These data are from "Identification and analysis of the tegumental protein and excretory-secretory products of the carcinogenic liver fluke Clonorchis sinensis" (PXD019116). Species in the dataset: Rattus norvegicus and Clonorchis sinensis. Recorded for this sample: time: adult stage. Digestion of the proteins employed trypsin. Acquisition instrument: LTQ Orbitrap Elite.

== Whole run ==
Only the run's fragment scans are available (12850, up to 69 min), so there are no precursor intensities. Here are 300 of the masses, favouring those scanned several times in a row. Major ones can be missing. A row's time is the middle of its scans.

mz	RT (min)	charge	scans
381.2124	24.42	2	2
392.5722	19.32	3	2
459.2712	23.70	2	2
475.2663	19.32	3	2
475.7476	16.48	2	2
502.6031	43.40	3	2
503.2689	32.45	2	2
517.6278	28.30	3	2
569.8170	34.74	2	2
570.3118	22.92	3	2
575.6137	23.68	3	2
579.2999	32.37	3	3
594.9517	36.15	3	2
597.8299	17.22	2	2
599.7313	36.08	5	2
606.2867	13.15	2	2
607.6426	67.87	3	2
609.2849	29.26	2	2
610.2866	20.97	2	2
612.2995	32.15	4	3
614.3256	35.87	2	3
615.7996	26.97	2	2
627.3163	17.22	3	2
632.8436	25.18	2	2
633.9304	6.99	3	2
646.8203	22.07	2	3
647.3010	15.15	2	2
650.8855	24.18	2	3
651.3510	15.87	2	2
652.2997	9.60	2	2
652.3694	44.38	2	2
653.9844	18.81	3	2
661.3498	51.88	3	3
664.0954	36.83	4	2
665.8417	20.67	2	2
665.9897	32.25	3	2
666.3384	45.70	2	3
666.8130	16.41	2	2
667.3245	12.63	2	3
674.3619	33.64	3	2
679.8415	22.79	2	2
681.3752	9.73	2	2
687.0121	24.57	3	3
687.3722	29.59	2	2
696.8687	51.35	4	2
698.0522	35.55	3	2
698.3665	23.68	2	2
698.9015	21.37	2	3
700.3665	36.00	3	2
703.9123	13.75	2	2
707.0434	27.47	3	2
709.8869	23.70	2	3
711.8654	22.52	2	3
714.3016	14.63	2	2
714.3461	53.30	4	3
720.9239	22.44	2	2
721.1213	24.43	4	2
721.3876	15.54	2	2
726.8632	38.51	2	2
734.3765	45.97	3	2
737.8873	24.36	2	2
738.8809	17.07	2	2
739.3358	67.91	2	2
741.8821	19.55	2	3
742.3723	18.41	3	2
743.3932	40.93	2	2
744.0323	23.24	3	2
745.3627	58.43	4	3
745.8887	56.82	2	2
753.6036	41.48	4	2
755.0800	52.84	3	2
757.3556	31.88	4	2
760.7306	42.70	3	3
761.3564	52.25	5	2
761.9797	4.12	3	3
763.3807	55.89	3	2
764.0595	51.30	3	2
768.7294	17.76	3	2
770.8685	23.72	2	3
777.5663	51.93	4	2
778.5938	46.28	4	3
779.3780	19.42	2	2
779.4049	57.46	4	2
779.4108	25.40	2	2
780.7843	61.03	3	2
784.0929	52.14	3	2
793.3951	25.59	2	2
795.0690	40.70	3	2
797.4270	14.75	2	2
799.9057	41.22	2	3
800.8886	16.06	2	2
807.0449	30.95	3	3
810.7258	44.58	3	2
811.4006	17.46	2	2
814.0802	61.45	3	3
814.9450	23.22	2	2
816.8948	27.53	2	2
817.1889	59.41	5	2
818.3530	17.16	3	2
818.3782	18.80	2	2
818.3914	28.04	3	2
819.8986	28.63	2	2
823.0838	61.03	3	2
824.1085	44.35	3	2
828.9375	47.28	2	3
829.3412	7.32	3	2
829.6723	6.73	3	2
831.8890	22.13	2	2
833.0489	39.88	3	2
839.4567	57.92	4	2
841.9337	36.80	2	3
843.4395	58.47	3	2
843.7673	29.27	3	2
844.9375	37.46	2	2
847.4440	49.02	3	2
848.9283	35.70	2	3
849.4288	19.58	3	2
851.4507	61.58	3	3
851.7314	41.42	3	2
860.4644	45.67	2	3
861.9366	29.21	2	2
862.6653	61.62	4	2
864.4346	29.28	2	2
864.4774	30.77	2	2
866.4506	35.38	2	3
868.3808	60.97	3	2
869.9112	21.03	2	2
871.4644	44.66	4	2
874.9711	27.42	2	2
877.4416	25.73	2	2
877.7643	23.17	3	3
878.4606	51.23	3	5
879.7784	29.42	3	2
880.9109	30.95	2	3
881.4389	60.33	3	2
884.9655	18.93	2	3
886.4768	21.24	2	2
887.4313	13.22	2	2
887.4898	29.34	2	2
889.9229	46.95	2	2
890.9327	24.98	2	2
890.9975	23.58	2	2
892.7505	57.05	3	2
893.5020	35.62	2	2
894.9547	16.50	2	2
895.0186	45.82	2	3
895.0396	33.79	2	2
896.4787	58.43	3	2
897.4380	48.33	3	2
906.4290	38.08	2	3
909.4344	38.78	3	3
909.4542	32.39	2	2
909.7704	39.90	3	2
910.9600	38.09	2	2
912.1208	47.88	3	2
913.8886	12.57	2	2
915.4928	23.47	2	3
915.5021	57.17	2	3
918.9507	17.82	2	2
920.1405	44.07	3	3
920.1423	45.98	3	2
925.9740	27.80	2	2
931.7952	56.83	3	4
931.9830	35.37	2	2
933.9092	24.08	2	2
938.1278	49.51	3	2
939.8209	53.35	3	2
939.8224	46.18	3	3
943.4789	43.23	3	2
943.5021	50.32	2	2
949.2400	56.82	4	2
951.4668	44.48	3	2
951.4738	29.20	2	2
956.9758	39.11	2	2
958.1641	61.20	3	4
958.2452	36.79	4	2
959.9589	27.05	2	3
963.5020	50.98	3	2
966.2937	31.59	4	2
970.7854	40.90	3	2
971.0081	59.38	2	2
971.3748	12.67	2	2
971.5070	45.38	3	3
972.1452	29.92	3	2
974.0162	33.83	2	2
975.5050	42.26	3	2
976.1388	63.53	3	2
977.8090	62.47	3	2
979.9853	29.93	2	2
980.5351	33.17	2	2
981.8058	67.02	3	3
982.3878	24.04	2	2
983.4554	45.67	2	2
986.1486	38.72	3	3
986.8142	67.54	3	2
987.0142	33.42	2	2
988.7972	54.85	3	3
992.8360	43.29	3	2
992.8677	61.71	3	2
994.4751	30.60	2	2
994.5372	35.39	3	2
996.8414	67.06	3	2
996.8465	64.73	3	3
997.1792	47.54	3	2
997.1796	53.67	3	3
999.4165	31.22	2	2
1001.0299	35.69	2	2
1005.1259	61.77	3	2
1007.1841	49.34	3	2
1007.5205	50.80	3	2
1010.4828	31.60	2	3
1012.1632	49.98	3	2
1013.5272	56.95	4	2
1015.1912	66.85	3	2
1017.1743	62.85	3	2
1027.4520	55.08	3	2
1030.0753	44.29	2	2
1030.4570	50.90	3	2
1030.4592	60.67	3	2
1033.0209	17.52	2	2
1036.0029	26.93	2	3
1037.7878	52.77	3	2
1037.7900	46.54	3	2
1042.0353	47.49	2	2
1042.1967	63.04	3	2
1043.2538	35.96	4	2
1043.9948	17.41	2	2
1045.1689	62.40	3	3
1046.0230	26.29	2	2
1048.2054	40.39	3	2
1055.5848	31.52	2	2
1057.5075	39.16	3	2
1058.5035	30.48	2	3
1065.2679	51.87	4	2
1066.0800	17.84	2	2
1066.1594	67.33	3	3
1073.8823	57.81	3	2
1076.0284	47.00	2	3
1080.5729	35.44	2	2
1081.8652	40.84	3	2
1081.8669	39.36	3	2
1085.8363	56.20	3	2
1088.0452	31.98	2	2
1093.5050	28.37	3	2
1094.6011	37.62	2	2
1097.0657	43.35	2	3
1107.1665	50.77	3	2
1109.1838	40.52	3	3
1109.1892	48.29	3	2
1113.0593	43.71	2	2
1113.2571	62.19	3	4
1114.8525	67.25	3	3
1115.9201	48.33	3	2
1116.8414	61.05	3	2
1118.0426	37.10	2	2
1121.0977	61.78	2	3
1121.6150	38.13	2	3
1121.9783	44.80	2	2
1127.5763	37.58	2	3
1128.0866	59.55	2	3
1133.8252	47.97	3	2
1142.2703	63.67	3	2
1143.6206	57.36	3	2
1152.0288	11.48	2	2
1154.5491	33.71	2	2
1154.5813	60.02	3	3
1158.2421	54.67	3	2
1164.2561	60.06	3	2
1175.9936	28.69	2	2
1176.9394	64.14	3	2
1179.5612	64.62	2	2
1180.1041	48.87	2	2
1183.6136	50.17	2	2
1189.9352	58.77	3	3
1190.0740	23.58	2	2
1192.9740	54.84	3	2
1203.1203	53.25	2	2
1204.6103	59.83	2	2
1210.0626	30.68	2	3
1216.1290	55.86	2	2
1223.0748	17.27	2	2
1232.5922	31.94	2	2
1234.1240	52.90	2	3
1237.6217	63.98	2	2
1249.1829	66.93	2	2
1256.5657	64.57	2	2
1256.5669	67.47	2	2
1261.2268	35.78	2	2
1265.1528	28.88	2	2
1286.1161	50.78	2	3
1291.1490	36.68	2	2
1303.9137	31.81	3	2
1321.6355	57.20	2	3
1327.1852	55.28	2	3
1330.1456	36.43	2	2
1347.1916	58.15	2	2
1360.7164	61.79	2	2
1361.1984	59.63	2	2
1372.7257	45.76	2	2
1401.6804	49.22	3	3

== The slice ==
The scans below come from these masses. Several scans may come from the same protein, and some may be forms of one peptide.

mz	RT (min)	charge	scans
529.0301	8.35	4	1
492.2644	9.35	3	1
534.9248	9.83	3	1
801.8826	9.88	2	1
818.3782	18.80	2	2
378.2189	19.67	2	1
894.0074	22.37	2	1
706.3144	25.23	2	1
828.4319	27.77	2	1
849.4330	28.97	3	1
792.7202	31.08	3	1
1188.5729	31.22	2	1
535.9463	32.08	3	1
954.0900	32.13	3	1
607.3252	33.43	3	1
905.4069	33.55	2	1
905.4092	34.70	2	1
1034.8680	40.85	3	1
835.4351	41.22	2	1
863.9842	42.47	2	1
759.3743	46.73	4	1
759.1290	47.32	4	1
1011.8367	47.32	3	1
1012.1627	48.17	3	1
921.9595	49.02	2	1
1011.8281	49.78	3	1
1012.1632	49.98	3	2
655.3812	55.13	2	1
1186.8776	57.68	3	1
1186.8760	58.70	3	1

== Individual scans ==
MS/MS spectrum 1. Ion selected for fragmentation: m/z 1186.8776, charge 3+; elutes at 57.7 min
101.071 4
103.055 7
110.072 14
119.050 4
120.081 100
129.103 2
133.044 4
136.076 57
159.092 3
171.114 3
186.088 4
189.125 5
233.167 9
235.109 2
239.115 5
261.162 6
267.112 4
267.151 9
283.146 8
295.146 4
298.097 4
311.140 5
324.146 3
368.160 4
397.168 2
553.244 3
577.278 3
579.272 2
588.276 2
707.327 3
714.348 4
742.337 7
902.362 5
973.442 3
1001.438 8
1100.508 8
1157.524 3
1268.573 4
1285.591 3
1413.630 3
Interpreted peaks:
y2	189.13
b6	742.34
b7	902.36
b8	1001.44
b9	1100.51
b10	1157.52
b10 2+	579.27
b11	1285.59
b12 2+	707.33
y2-H2O	171.11
b11-NH3	1268.57
a8	973.44
int(GQ)	186.09
int(FL-CO)	233.17
int(AY)	235.11
int(TH)	239.12
int(FL)	261.16
int(HE)	267.11
int(FF-CO)	267.15
int(YF-CO)	283.15
int(FF)	295.15
int(HC(+57.02))	298.10
int(YF)	311.14
int(WH)	324.15
int(THE)	368.16
int(HC(+57.02)V)	397.17
imm Q	101.07
imm H	110.07
imm F	120.08
imm C(cam)	133.04
imm Y	136.08
imm W	159.09
Putative peptide: YGPTWHC(+57.02)VVGQQYGSYVTHEANC(+57.02)FAYFFLG
Chance of being right: 90%

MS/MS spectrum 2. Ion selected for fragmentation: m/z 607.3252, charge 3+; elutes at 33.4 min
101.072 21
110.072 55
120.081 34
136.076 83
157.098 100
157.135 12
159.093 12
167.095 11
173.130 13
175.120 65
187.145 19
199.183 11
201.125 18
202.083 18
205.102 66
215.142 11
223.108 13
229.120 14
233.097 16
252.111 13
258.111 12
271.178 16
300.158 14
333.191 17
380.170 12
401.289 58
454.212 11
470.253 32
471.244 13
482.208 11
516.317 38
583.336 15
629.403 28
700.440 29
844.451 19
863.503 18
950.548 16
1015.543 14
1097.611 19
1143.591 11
Interpreted peaks:
y1	175.12
y3	401.29
y4	516.32
y5	629.40
y6	700.44
y7	863.50
y8	950.55
y9	1097.61
b2	215.14
y2-NH3	271.18
a2	187.15
int(LD-CO)	201.13
int(LD)	229.12
int(NH)	252.11
int(ALD)	300.16
int(NHQ)	380.17
imm Q	101.07
imm H	110.07
imm F	120.08
imm Y	136.08
Putative peptide: LTENHQFSYALDLLR
Chance of being right: 99%
Probably mixed in: TMNSLQEAVNFIHTGR, 3+, precursor 606.64. Ions: b2 233.10, y3 333.19, y4 470.25, y5 583.34, y7 844.45, y10 1143.59

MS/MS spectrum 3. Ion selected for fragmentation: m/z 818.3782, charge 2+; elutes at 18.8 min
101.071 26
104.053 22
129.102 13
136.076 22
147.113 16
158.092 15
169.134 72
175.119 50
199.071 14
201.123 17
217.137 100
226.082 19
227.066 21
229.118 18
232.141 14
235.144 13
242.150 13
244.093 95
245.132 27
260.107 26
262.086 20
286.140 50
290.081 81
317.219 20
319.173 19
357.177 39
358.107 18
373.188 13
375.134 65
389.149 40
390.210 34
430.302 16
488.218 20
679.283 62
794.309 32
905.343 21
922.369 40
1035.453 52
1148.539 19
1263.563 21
Interpreted peaks:
y1	175.12
y2	232.14
y3	319.17
y4	390.21
y6	679.28
y7	794.31
y8	922.37
y9	1035.45
y10	1148.54
y11	1263.56
b2	245.13
b3	373.19
b4	488.22
y1-NH3	158.09
y7-NH3 2+	389.15
y8-NH3	905.34
a2	217.14
int(DI-CO)	201.12
int(DI)	229.12
int(LQ)	242.15
int(QD)	244.09
int(MQ)	260.11
int(C(+57.02)E-CO)	262.09
int(C(+57.02)E)	290.08
int(QDI)	357.18
int(MQD)	375.13
imm Q	101.07
imm M	104.05
Putative peptide: IMQDILQDC(+57.02)EASGR
Chance of being right: 99%

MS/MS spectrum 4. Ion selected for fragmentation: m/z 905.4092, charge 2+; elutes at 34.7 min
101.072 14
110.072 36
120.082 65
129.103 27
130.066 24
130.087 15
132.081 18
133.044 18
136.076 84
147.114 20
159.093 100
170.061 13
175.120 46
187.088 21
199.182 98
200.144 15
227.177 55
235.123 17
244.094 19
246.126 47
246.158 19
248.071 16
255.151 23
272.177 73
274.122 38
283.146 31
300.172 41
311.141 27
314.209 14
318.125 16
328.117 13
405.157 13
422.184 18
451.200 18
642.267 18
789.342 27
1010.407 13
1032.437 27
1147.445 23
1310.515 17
Interpreted peaks:
y1	175.12
y6	789.34
y8	1032.44
y9	1147.45
y10	1310.52
b2	227.18
b3	314.21
a2	199.18
imm Y	136.08
imm W	159.09
Putative peptide: LISWYDNEYSYSNR
Chance of being right: 99%

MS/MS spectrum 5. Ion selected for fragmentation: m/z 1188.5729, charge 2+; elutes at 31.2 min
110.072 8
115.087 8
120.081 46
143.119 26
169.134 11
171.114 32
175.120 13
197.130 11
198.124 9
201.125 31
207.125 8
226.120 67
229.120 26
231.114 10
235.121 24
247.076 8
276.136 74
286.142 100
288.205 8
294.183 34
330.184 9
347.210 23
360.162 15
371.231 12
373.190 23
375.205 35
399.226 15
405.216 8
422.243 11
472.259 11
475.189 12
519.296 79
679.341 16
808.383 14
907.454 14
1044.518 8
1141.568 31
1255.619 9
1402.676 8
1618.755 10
Interpreted peaks:
y1	175.12
y6	679.34
y7	808.38
y8	907.45
y9	1044.52
y10	1141.57
y11	1255.62
y12	1402.68
y14	1618.76
b2	171.11
b3	286.14
b4	399.23
a2	143.12
a4	371.23
int(DLM)	360.16
int(DLMD)	475.19
imm H	110.07
imm F	120.08
Putative peptide: AVDLMDISEFNPHVESTQTSR
Chance of being right: 99%

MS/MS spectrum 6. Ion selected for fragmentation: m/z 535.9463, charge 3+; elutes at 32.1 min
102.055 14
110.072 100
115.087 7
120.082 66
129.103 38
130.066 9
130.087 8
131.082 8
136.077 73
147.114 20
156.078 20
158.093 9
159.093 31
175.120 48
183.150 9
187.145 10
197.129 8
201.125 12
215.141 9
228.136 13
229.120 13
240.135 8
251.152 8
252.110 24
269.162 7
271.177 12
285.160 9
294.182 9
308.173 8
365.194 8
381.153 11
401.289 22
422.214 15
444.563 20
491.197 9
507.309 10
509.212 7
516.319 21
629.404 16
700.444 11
Compared with scan 2, this peptide measures about 214.14 Da lighter. Recurring here: scan 2's y1, y3, y4, y5 and y6.
Interpreted peaks:
y1	175.12
y3	401.29
y4	516.32
y5	629.40
y6	700.44
b3	381.15
b4	509.21
y1-NH3	158.09
y2-NH3	271.18
b4-H2O	491.20
a1	102.06
int(LD-CO)	201.13
int(LD)	229.12
int(NH)	252.11
imm H	110.07
imm F	120.08
imm Y	136.08
Putative peptide: ENHQFSYALDLLR
Chance of being right: 99%

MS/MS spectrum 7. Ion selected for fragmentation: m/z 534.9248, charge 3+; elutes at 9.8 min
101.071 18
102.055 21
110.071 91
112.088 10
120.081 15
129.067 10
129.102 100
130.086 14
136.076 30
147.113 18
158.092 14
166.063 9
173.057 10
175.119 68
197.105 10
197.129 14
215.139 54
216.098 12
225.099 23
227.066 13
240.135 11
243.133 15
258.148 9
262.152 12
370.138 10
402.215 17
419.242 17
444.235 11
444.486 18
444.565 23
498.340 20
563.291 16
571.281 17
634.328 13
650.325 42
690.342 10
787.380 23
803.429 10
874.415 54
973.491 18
Interpreted peaks:
y1	175.12
y3	419.24
y5	563.29
y6	650.33
y7	787.38
y8	874.42
y9	973.49
b2	243.13
y1-NH3	158.09
y3-NH3	402.22
a2	215.14
int(DG)	173.06
int(SH-CO)	197.11
int(SQ)	216.10
int(SH)	225.10
imm Q	101.07
imm E	102.06
imm H	110.07
imm R-NH3	112.09
imm F	120.08
Putative peptide: LEDGSQVSHSGSPFR
Chance of being right: 99%

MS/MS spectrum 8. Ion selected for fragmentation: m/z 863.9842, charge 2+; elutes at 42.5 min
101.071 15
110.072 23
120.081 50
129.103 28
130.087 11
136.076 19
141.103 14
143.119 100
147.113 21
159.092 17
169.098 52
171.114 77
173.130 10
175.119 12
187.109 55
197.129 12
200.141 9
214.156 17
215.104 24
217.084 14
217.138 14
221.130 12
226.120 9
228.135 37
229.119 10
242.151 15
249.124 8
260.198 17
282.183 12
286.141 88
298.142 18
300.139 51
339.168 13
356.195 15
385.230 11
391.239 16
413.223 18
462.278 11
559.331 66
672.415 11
Interpreted peaks: none made
Putative peptide: unknown

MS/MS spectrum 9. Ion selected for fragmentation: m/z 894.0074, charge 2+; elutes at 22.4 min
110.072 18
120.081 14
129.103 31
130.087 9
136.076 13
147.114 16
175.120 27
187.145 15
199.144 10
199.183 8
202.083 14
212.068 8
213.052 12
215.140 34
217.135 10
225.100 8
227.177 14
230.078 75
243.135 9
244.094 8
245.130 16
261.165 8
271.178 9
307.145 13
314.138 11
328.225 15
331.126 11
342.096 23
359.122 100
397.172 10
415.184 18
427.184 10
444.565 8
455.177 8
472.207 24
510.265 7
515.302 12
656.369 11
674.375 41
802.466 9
Interpreted peaks:
y1	147.11
y6	674.38
y7	802.47
b2	230.08
b3	359.12
b4	472.21
b12 2+	656.37
y1-H2O	129.10
y1-NH3	130.09
b2-H2O	212.07
b2-NH3	213.05
b3-NH3	342.10
b4-NH3	455.18
a2	202.08
a3	331.13
int(IT-CO)	187.15
int(LL-CO)	199.18
int(IT)	215.14
int(LL)	227.18
int(EL)	243.14
int(NE)	244.09
int(PTD)	314.14
int(LIT)	328.23
int(PTDT)	415.18
Putative peptide: DNELLITSVKPTDTIK
Chance of being right: 90%

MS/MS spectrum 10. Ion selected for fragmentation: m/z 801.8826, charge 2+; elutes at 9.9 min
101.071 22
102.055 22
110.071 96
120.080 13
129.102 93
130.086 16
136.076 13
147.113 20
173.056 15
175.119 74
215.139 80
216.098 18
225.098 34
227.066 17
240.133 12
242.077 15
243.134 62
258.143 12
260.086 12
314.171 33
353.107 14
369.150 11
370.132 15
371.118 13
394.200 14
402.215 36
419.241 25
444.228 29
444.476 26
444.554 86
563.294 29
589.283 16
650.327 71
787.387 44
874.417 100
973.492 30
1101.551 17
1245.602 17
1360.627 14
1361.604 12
The same neutral mass as scan 7, in a different charge state and at about the same time. Recurring here: scan 7's b2, y1, y3, y5, y6, y7, y8 and y9.
Interpreted peaks:
y1	175.12
y3	419.24
y5	563.29
y6	650.33
y7	787.39
y7 2+	394.20
y8	874.42
y9	973.49
y10	1101.55
y12	1245.60
y13	1360.63
b2	243.13
y3-NH3	402.22
a2	215.14
int(DG)	173.06
int(SQ)	216.10
int(SH)	225.10
int(DGS-H2O)	242.08
int(DGS)	260.09
int(SHSG)	369.15
imm Q	101.07
imm E	102.06
imm H	110.07
imm F	120.08
Putative peptide: LEDGSQVSHSGSPFR
Chance of being right: 99%

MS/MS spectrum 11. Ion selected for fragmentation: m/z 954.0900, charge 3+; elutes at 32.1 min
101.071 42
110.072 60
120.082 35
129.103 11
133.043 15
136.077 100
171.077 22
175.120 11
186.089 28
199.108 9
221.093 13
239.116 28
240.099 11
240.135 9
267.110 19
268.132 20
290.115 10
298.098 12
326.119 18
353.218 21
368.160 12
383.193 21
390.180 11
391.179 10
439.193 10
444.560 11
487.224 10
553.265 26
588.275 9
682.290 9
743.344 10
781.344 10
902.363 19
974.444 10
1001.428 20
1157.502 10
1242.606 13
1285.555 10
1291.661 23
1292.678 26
Against scan 1, this peptide measures about 698.36 Da lighter. Recurring here: scan 1's b7, b8 and b10.
Interpreted peaks:
y2	326.12
b2	221.09
b7	902.36
b8	1001.43
b10	1157.50
b11	1285.56
int(THEA)	439.19
int(PTWHC(+57.02)V)	781.34
imm Q	101.07
imm H	110.07
imm F	120.08
imm C(cam)	133.04
imm Y	136.08
Putative peptide: YGPTWHC(+57.02)VVGQQYGSYVTHEANC(+57.02)F
Chance of being right: 85%

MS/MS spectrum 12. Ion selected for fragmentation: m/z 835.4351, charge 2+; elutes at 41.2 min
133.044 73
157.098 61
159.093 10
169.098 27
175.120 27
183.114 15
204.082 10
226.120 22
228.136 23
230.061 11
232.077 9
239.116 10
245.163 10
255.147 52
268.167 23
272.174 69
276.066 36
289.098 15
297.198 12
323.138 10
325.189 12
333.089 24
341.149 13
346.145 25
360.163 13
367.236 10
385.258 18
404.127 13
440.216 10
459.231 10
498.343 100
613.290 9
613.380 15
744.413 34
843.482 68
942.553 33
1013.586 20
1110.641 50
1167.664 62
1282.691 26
Interpreted peaks:
y1	175.12
y2	272.17
y3	385.26
y4	498.34
y6	744.41
y7	843.48
y8	942.55
y9	1013.59
y10	1110.64
y11	1167.66
y12	1282.69
b2	157.10
b3	228.14
y2-NH3	255.15
int(PA)	169.10
int(AC(+57.02)-CO)	204.08
int(GPA)	226.12
int(AC(+57.02))	232.08
int(PAV)	268.17
int(C(+57.02)D)	276.07
int(GAC(+57.02))	289.10
int(GPAV)	325.19
int(C(+57.02)DG)	333.09
int(DGPA)	341.15
int(VMD)	346.15
int(MDL)	360.16
int(PAVV)	367.24
int(GAC(+57.02)D)	404.13
int(VMDL)	459.23
imm C(cam)	133.04
Putative peptide: VGAC(+57.02)DGPAVVMDLLPR
Chance of being right: 99%

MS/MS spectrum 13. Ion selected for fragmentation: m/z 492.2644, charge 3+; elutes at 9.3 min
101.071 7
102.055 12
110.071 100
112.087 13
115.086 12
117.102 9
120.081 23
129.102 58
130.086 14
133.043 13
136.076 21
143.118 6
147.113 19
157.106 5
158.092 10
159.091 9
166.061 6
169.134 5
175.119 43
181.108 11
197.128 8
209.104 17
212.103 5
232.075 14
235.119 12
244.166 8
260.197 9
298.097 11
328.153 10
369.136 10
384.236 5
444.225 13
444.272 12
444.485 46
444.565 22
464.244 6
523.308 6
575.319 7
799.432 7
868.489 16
Interpreted peaks:
y1	175.12
b3	384.24
y1-NH3	158.09
b2-NH3 2+	120.08
b4-NH3	523.31
imm Q	101.07
imm E	102.06
imm R-NH3	112.09
imm C(cam)	133.04
Putative peptide: RVQRPFELNC(+57.02)R
Chance of being right: 55%

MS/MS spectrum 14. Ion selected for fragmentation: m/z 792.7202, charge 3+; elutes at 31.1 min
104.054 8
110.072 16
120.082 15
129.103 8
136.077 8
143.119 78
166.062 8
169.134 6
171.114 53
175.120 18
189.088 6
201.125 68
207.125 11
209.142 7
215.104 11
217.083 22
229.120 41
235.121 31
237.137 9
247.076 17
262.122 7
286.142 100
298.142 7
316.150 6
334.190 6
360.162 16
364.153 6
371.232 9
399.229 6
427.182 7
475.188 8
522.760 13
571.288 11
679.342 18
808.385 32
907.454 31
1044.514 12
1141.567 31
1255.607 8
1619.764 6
The same neutral mass as scan 5, at another charge and at about the same time. Recurring here: that scan's b4, y1, y6, y7, y8, y9, y10 and y11.
Interpreted peaks:
y1	175.12
y6	679.34
y7	808.39
y8	907.45
y9	1044.51
y9 2+	522.76
y10	1141.57
y10 2+	571.29
y11	1255.61
b2	171.11
b3	286.14
b4	399.23
a2	143.12
a4	371.23
int(ST)	189.09
int(IS)	201.13
int(PH-CO)	207.13
int(HV-CO)	209.14
int(VD)	215.10
int(SE)	217.08
int(DL)	229.12
int(PH)	235.12
int(HV)	237.14
int(MD)	247.08
int(FN)	262.12
int(DIS-H2O)	298.14
int(DIS)	316.15
int(PHV)	334.19
int(DLM)	360.16
int(SEF)	364.15
int(DLMD)	475.19
imm M	104.05
imm H	110.07
imm F	120.08
Putative peptide: AVDLMDISEFNPHVESTQTSR
Chance of being right: 99%

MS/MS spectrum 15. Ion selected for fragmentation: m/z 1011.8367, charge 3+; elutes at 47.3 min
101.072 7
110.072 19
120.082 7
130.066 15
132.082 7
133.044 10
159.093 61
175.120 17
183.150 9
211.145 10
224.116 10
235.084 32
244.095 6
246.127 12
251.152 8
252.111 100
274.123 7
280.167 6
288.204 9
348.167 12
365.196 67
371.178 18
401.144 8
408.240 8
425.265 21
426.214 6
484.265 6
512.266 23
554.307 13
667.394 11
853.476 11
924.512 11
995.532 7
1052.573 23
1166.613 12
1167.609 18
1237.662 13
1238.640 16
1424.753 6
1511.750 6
Interpreted peaks:
y1	175.12
y2	288.20
y3	425.27
y4	554.31
y5	667.39
y6	853.48
y7	924.51
y9	1052.57
y10	1166.61
y11	1237.66
b2	252.11
b3	365.20
b4	512.27
y3-NH3	408.24
b2-NH3	235.08
b3-NH3	348.17
a2	224.12
int(PL-CO)	183.15
int(PL)	211.15
int(DQ)	244.10
int(LC(+57.02)-CO)	246.13
int(HL)	251.15
int(LC(+57.02))	274.12
int(PLC(+57.02))	371.18
int(PLC(+57.02)I)	484.27
imm Q	101.07
imm H	110.07
imm F	120.08
imm C(cam)	133.04
imm W	159.09
Putative peptide: NHLFPLC(+57.02)IGGGNDQSWANGAAWIEHLR
Chance of being right: 99%

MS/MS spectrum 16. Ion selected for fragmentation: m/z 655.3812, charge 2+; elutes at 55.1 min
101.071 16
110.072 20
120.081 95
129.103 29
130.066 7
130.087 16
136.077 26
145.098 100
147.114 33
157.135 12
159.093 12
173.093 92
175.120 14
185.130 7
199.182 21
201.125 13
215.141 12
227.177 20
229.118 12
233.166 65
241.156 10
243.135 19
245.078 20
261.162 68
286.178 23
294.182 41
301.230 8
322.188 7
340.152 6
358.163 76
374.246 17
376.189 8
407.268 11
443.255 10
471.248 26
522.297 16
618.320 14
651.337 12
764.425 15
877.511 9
Interpreted peaks:
y1	147.11
y2	294.18
y3	407.27
y4	522.30
y5	651.34
y6	764.43
y7	877.51
b2	173.09
b3	286.18
y1-H2O	129.10
y1-NH3	130.09
a2	145.10
int(AI-CO)	157.14
int(AI)	185.13
int(LL-CO)	199.18
int(DL-CO)	201.13
int(LE-CO)	215.14
int(LL)	227.18
int(DL)	229.12
int(IF-CO)	233.17
int(LE)	243.14
int(ED)	245.08
int(IF)	261.16
int(LED-H2O)	340.15
int(LED)	358.16
int(IFL)	374.25
int(DLF)	376.19
int(LLED)	471.25
imm F	120.08
Putative peptide: TAIFLLEDLFK
Chance of being right: 99%

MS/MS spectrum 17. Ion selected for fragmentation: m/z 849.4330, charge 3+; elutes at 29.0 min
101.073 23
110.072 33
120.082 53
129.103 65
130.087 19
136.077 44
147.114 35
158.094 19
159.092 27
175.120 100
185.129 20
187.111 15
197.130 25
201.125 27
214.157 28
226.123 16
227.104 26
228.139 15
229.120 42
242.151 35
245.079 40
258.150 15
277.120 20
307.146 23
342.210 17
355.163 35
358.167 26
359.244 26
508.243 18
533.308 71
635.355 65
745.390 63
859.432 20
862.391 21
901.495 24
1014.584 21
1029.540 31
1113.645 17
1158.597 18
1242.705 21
Interpreted peaks:
y1	175.12
y5	533.31
y7	745.39
y8	859.43
y10	1029.54
b4	508.24
y1-NH3	158.09
y5-H2O 2+	258.15
int(PEQ)	355.16
imm Q	101.07
imm Y	136.08
Putative peptide: TKYDPEQIQVSVEGLNPDGTLSR
Chance of being right: 90%

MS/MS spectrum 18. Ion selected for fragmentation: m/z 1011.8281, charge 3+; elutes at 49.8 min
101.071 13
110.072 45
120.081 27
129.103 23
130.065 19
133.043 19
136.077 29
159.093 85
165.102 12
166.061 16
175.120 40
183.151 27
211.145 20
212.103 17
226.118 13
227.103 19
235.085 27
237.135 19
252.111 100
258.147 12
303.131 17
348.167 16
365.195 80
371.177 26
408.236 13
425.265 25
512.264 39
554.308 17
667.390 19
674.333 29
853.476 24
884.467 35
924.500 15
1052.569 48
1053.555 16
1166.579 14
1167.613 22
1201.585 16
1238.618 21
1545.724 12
Same precursor as scan 15, but 2 min later. The peaks in common include scan 15's b3, b4, y1, y3, y4, y5, y6 and y9.
Interpreted peaks:
y1	175.12
y3	425.27
y4	554.31
y5	667.39
y6	853.48
y9	1052.57
b2	252.11
b3	365.20
b4	512.26
b11	1166.58
y3-NH3	408.24
b2-NH3	235.09
b3-NH3	348.17
int(PL-CO)	183.15
int(PL)	211.15
int(PLC(+57.02))	371.18
imm Q	101.07
imm H	110.07
imm F	120.08
imm C(cam)	133.04
imm W	159.09
Putative peptide: NHLFPLC(+57.02)IGGGNDQSWANGAAWIEHLR
Chance of being right: 90%

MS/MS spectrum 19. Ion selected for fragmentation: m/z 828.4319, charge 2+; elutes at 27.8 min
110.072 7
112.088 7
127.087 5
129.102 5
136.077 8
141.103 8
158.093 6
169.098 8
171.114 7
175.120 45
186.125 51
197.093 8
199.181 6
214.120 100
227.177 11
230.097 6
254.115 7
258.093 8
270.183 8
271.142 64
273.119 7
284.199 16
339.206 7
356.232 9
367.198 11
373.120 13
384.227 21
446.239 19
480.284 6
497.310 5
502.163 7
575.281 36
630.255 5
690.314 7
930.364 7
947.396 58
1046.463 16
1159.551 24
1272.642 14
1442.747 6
Interpreted peaks:
y1	175.12
y4	446.24
y5	575.28
y6	690.31
y8	947.40
y9	1046.46
y10	1159.55
y11	1272.64
y13	1442.75
b2	214.12
b3	271.14
b4	384.23
b5	497.31
y1-NH3	158.09
y2-NH3	273.12
y8-NH3	930.36
b2-NH3	197.09
b3-NH3	254.12
b4-NH3	367.20
b5-NH3	480.28
a2	186.13
a4	356.23
int(GL)	171.11
int(LI-CO)	199.18
int(LI)	227.18
int(PC(+57.02)-CO)	230.10
int(PC(+57.02))	258.09
int(VGL)	270.18
int(GLI)	284.20
int(PC(+57.02)D)	373.12
int(PC(+57.02)DE)	502.16
imm R-NH3	112.09
Putative peptide: NVGLILVPC(+57.02)DEGVDR
Chance of being right: 99%

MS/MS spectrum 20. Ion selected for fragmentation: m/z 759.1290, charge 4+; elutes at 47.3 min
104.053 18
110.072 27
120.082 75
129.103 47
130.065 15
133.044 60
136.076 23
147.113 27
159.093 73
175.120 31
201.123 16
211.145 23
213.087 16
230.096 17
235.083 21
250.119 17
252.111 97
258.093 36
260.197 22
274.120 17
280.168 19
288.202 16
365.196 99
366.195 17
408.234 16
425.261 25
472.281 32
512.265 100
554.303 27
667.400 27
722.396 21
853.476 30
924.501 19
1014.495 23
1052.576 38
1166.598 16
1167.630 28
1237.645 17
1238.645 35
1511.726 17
The same neutral mass as scan 15, in a different charge state and at about the same time. Shared peaks include scan 15's y2, y3, y4, y5, y6, y7, y9 and y11.
Interpreted peaks:
y1	175.12
y2	288.20
y3	425.26
y4	554.30
y5	667.40
y6	853.48
y7	924.50
y9	1052.58
y11	1237.65
b2	252.11
b3	365.20
b4	512.27
b6	722.40
b11	1166.60
y3-NH3	408.23
b2-NH3	235.08
int(PL)	211.15
int(SW)	274.12
imm H	110.07
imm F	120.08
imm C(cam)	133.04
imm W	159.09
Putative peptide: NHLFPLC(+57.02)IGGGNDQSWANGAAWIEHLR
Chance of being right: 99%

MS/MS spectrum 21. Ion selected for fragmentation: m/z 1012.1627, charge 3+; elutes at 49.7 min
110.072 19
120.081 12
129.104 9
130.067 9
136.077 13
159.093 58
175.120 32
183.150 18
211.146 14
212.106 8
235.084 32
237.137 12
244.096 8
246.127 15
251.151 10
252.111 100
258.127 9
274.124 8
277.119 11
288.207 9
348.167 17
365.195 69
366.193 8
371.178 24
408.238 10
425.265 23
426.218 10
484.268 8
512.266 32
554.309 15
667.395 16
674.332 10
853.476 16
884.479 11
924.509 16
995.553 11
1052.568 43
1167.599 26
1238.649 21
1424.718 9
Against scan 15, the neutral mass is about 0.98 Da heavier. Shared peaks include that scan's y1, y2, y3, y4, y5, y6, y7 and y9. Shifted by that mass: scan 15's y10 to 1167.60, y11 to 1238.65.
Interpreted peaks:
y1	175.12
y2	288.21
y3	425.27
y4	554.31
y5	667.40
y6	853.48
y7	924.51
y8	995.55
y9	1052.57
y10	1167.60
y11	1238.65
y12	1424.72
b2	252.11
b3	365.20
b4	512.27
y3-NH3	408.24
b2-NH3	235.08
b3-NH3	348.17
a4	484.27
int(PL-CO)	183.15
int(PL)	211.15
int(DQ)	244.10
int(LC(+57.02)-CO)	246.13
int(HL)	251.15
int(WA)	258.13
int(LC(+57.02))	274.12
int(PLC(+57.02))	371.18
imm H	110.07
imm F	120.08
imm W	159.09
Putative peptide: NHLFPLC(+57.02)IGGGNDQSWAN(+0.98)GAAWIEHLR
Chance of being right: 99%

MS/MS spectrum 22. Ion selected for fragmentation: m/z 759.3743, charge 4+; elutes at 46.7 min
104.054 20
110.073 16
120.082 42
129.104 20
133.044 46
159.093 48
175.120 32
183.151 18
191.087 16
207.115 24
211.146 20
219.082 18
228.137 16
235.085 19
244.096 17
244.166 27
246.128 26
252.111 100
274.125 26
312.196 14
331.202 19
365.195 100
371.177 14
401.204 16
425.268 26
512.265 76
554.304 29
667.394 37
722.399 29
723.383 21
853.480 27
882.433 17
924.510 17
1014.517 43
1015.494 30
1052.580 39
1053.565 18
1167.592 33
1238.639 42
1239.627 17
The same neutral mass as scan 21, in a different charge state, but 3 min earlier. Recurring here: that scan's y3, y4, y5, y6, y7, y9, y10 and y11.
Interpreted peaks:
y1	175.12
y3	425.27
y4	554.30
y5	667.39
y6	853.48
y7	924.51
y9	1052.58
y10	1167.59
y11	1238.64
b2	252.11
b3	365.20
b4	512.27
b6	722.40
b7	882.43
b2-NH3	235.09
int(PL-CO)	183.15
int(PL)	211.15
int(IGG)	228.14
int(DQ)	244.10
int(LC(+57.02)-CO)	246.13
int(LC(+57.02))	274.13
int(PLC(+57.02))	371.18
imm H	110.07
imm F	120.08
imm C(cam)	133.04
imm W	159.09
Putative peptide: NHLFPLC(+57.02)IGGGNDQSWAN(+0.98)GAAWIEHLR
Chance of being right: 95%

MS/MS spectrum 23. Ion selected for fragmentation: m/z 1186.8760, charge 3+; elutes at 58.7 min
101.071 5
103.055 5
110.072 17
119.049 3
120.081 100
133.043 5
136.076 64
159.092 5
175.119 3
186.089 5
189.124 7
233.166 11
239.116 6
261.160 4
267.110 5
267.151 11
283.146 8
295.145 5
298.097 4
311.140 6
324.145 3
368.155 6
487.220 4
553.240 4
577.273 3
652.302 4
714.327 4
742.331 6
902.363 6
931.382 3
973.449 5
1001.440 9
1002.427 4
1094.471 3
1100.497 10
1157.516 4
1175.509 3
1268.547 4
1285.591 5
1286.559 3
Same precursor as scan 1. Shared peaks include that scan's b6, b7, b8, b9, b10, b11 and y2.
Interpreted peaks:
y2	189.12
b6	742.33
b7	902.36
b8	1001.44
b9	1100.50
b10	1157.52
b11	1285.59
b20 2+	1175.51
b11-NH3	1268.55
int(GQ)	186.09
int(FL-CO)	233.17
int(TH)	239.12
int(FL)	261.16
int(HE)	267.11
int(FF-CO)	267.15
int(YF-CO)	283.15
int(FF)	295.15
int(HC(+57.02))	298.10
int(YF)	311.14
int(WH)	324.15
int(THE)	368.16
imm Q	101.07
imm H	110.07
imm F	120.08
imm C(cam)	133.04
imm Y	136.08
imm W	159.09
Putative peptide: YGPTWHC(+57.02)VVGQQYGSYVTHEANC(+57.02)FAYFFLG
Chance of being right: 90%

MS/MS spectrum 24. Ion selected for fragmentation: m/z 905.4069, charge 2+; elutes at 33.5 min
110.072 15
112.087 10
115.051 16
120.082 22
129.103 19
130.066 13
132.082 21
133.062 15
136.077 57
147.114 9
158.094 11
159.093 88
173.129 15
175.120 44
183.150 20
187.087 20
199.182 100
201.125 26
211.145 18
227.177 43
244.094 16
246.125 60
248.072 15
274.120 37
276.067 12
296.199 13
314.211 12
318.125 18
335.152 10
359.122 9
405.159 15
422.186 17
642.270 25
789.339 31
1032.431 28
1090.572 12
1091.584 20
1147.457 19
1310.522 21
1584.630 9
The same precursor as scan 4. Shared peaks include scan 4's b2, b3, y1, y6, y8, y9 and y10.
Interpreted peaks:
y1	175.12
y6	789.34
y8	1032.43
y9	1147.46
y10	1310.52
b2	227.18
b3	314.21
y1-NH3	158.09
b3-H2O	296.20
a2	199.18
imm R-NH3	112.09
imm Y	136.08
imm W	159.09
Putative peptide: LISWYDNEYSYSNR
Chance of being right: 99%

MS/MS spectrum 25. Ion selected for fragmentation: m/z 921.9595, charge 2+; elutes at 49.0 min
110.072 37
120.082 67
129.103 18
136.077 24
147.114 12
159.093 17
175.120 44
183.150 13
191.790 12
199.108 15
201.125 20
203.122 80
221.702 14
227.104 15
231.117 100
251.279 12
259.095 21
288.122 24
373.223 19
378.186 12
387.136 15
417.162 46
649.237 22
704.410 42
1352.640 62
Interpreted peaks:
y1	175.12
y3	373.22
y6	704.41
y11	1352.64
b2	231.12
b3	378.19
a2	203.12
int(PT)	199.11
int(PE)	227.10
int(PEC(+57.02))	387.14
imm F	120.08
Putative peptide: MVFLPEC(+57.02)FDFIAPTR
Chance of being right: 90%

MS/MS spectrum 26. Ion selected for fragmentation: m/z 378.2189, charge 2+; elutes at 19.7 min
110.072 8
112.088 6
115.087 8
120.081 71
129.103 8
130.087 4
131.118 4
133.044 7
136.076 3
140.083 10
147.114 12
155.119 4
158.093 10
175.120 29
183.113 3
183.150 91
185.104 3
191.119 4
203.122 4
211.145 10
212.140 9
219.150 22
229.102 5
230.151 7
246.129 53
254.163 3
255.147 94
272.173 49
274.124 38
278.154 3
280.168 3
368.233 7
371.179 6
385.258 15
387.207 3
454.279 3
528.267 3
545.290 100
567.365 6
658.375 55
Interpreted peaks: none made
Putative peptide: no confident match

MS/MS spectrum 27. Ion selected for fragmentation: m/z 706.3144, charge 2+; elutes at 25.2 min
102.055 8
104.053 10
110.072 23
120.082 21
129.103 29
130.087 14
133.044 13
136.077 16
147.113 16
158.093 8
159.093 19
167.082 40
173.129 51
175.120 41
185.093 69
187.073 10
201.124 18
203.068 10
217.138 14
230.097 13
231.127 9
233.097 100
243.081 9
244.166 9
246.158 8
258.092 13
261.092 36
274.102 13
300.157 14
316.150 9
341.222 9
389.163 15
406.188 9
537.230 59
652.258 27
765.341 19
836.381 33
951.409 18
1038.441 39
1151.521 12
Interpreted peaks:
y1	175.12
y2	246.16
y3	406.19
y4	537.23
y5	652.26
y6	765.34
y7	836.38
y8	951.41
y9	1038.44
y10	1151.52
b2	261.09
y1-NH3	158.09
y3-NH3	389.16
b2-H2O	243.08
a1	102.06
a2	233.10
int(LS-CO)	173.13
int(DA)	187.07
int(LS)	201.12
int(SD)	203.07
int(DAL)	300.16
int(LSD)	316.15
imm M	104.05
imm C(cam)	133.04
Putative peptide: EMLSDALDMC(+57.02)AR
Chance of being right: 99%

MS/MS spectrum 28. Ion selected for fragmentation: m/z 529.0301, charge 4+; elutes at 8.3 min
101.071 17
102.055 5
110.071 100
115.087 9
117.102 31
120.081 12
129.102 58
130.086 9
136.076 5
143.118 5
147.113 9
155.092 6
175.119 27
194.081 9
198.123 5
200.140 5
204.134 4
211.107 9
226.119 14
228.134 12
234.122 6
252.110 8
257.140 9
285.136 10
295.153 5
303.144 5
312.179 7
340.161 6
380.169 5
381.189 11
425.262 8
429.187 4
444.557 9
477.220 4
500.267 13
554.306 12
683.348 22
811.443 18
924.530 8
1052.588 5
Interpreted peaks:
y1	175.12
y2	312.18
y3	425.26
y4	554.31
y5	683.35
y6	811.44
y7	924.53
y8	1052.59
b2	228.13
y2-NH3	295.15
b2-NH3	211.11
a2	200.14
int(QP-CO)	198.12
int(QP)	226.12
int(NH)	252.11
int(PQN)	340.16
int(QNH)	380.17
int(PQNH)	477.22
imm Q	101.07
imm E	102.06
imm H	110.07
Putative peptide: VQPQNHQTQQLKEEIHR
Chance of being right: 99%

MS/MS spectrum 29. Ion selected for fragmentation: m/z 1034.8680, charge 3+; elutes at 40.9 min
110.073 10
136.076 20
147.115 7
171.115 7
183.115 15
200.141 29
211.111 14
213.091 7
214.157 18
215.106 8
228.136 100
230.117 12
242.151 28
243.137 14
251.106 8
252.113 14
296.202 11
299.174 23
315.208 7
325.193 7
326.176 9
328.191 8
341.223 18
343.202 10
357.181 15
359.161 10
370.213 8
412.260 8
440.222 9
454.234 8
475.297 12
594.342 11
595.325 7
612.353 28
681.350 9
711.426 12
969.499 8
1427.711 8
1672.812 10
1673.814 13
Interpreted peaks:
y1	147.12
y4	475.30
y5	612.35
y6	711.43
y8	969.50
y13	1427.71
y16	1672.81
b2	228.14
b3	341.22
y5-H2O	594.34
y5-NH3	595.33
b2-NH3	211.11
b7-H2O	681.35
a2	200.14
int(GI)	171.12
int(IQ-CO)	214.16
int(VD)	215.11
int(TAG)	230.12
int(IQ)	242.15
int(LE)	243.14
int(HN)	252.11
int(GIQ)	299.17
int(LVD)	328.19
int(TAGI)	343.20
int(NLE)	357.18
int(ETAG)	359.16
int(AGIQ)	370.21
int(GIQL)	412.26
imm H	110.07
imm Y	136.08
y16 M+1	1673.81
Putative peptide: INLETAGIQLVDYGSTGSSNLEEVHNTLK
Chance of being right: 90%

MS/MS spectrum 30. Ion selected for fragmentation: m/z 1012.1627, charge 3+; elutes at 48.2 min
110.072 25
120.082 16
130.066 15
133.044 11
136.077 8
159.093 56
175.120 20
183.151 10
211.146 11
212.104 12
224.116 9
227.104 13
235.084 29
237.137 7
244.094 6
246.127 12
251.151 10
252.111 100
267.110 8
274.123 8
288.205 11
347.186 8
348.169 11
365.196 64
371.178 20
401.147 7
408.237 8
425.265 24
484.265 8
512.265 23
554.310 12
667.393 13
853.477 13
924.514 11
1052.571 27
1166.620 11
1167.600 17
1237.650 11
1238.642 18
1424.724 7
The same precursor as scan 21, but 2 min earlier. Shared peaks include scan 21's y4, y5, y6, y7, y9, y10, y11 and y12.
Interpreted peaks:
y1	175.12
y2	288.21
y3	425.27
y4	554.31
y5	667.39
y6	853.48
y7	924.51
y9	1052.57
y10	1167.60
y11	1238.64
y12	1424.72
b2	252.11
b3	365.20
b4	512.27
y3-NH3	408.24
b2-NH3	235.08
b3-H2O	347.19
b3-NH3	348.17
a2	224.12
int(PL-CO)	183.15
int(PL)	211.15
int(DQ)	244.09
int(LC(+57.02)-CO)	246.13
int(HL)	251.15
int(EH)	267.11
int(LC(+57.02))	274.12
int(PLC(+57.02))	371.18
int(PLC(+57.02)I)	484.27
imm H	110.07
imm F	120.08
imm C(cam)	133.04
imm W	159.09
Putative peptide: NHLFPLC(+57.02)IGGGNDQSWAN(+0.98)GAAWIEHLR
Chance of being right: 95%

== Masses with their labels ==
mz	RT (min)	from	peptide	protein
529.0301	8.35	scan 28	VQPQNHQTQQLKEEIHR	Mitochondrial fission 1 protein (G7YG47)
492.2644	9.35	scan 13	RVQRPFELNC(+57.02)R (uncertain)	Basement membrane-specific heparan sulfate proteoglycan core protein (G7YN43), if the peptide is right
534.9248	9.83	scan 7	LEDGSQVSHSGSPFR	Formiminoglutamase (G7YES7)
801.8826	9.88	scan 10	LEDGSQVSHSGSPFR	Formiminoglutamase (G7YES7)
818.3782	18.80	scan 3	IMQDILQDC(+57.02)EASGR	Formiminoglutamase (G7YES7)
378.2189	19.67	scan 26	no label	-
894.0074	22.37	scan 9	DNELLITSVKPTDTIK	Basement membrane-specific heparan sulfate proteoglycan core protein (G7YN43)
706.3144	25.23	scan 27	EMLSDALDMC(+57.02)AR	Dynein light chain 2, cytoplasmic (A0A8T1MYY8)
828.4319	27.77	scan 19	NVGLILVPC(+57.02)DEGVDR	Formiminoglutamase (G7YES7)
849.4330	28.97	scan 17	TKYDPEQIQVSVEGLNPDGTLSR	Basement membrane-specific heparan sulfate proteoglycan core protein (G7YN43)
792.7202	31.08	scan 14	AVDLMDISEFNPHVESTQTSR	Formiminoglutamase (G7YES7)
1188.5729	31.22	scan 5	AVDLMDISEFNPHVESTQTSR	Formiminoglutamase (G7YES7)
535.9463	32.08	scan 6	ENHQFSYALDLLR	Mitochondrial fission 1 protein (G7YG47)
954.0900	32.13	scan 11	YGPTWHC(+57.02)VVGQQYGSYVTHEANC(+57.02)F	Dynein light chain 2, cytoplasmic (A0A8T1MYY8)
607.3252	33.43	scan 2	LTENHQFSYALDLLR	Mitochondrial fission 1 protein (G7YG47)
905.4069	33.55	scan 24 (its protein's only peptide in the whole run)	LISWYDNEYSYSNR	glyceraldehyde-3-phosphate dehydrogenase (phosphorylating) (A0ABK0L5J2) (rests on one peptide)
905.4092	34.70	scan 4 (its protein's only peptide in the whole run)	LISWYDNEYSYSNR	glyceraldehyde-3-phosphate dehydrogenase (phosphorylating) (A0ABK0L5J2) (rests on one peptide)
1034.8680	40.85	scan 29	INLETAGIQLVDYGSTGSSNLEEVHNTLK	Formiminoglutamase (G7YES7)
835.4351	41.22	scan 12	VGAC(+57.02)DGPAVVMDLLPR	Formiminoglutamase (G7YES7)
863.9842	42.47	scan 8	no label	-
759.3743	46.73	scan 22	NHLFPLC(+57.02)IGGGNDQSWAN(+0.98)GAAWIEHLR	Formiminoglutamase (G7YES7)
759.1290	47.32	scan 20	NHLFPLC(+57.02)IGGGNDQSWANGAAWIEHLR	Formiminoglutamase (G7YES7)
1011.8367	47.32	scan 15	NHLFPLC(+57.02)IGGGNDQSWANGAAWIEHLR	Formiminoglutamase (G7YES7)
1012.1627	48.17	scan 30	NHLFPLC(+57.02)IGGGNDQSWAN(+0.98)GAAWIEHLR	Formiminoglutamase (G7YES7)
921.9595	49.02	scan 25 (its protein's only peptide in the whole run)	MVFLPEC(+57.02)FDFIAPTR	Bis(5'-adenosyl)-triphosphatase (H2KNT7) (rests on one peptide)
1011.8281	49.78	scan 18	NHLFPLC(+57.02)IGGGNDQSWANGAAWIEHLR	Formiminoglutamase (G7YES7)
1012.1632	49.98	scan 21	NHLFPLC(+57.02)IGGGNDQSWAN(+0.98)GAAWIEHLR	Formiminoglutamase (G7YES7)
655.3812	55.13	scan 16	TAIFLLEDLFK	Mitochondrial fission 1 protein (G7YG47)
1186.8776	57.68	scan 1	YGPTWHC(+57.02)VVGQQYGSYVTHEANC(+57.02)FAYFFLG	Dynein light chain 2, cytoplasmic (A0A8T1MYY8)
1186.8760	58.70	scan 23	YGPTWHC(+57.02)VVGQQYGSYVTHEANC(+57.02)FAYFFLG	Dynein light chain 2, cytoplasmic (A0A8T1MYY8)

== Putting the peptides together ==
- Scans 1, 11, 23 and 27: 3 peptides of Dynein light chain 2, cytoplasmic (CSKR_110053, A0A8T1MYY8). These scans cover residues 16-27 and 50-79 of its 89 residues.
- Scans 2, 6, 16 and 28: 4 peptides of Mitochondrial fission 1 protein (CLF_107075, G7YG47). These scans cover residues 29-43, 52-62 and 100-116 of its 152 residues.
- Scans 3, 5, 7, 10, 12, 14, 15, 18, 19, 20, 21, 22, 29 and 30: 7 peptides of Formiminoglutamase (CLF_106198, G7YES7). These scans cover residues 29-43, 48-63, 74-102, 111-137, 166-180, 244-257 and 301-321 of its 339 residues.
- Scans 9 and 17: 2 peptides of Basement membrane-specific heparan sulfate proteoglycan core protein (CLF_102536, G7YN43). These scans cover residues 5433-5455 and 5944-5959 of its 6814 residues. Scan 13 may belong here too.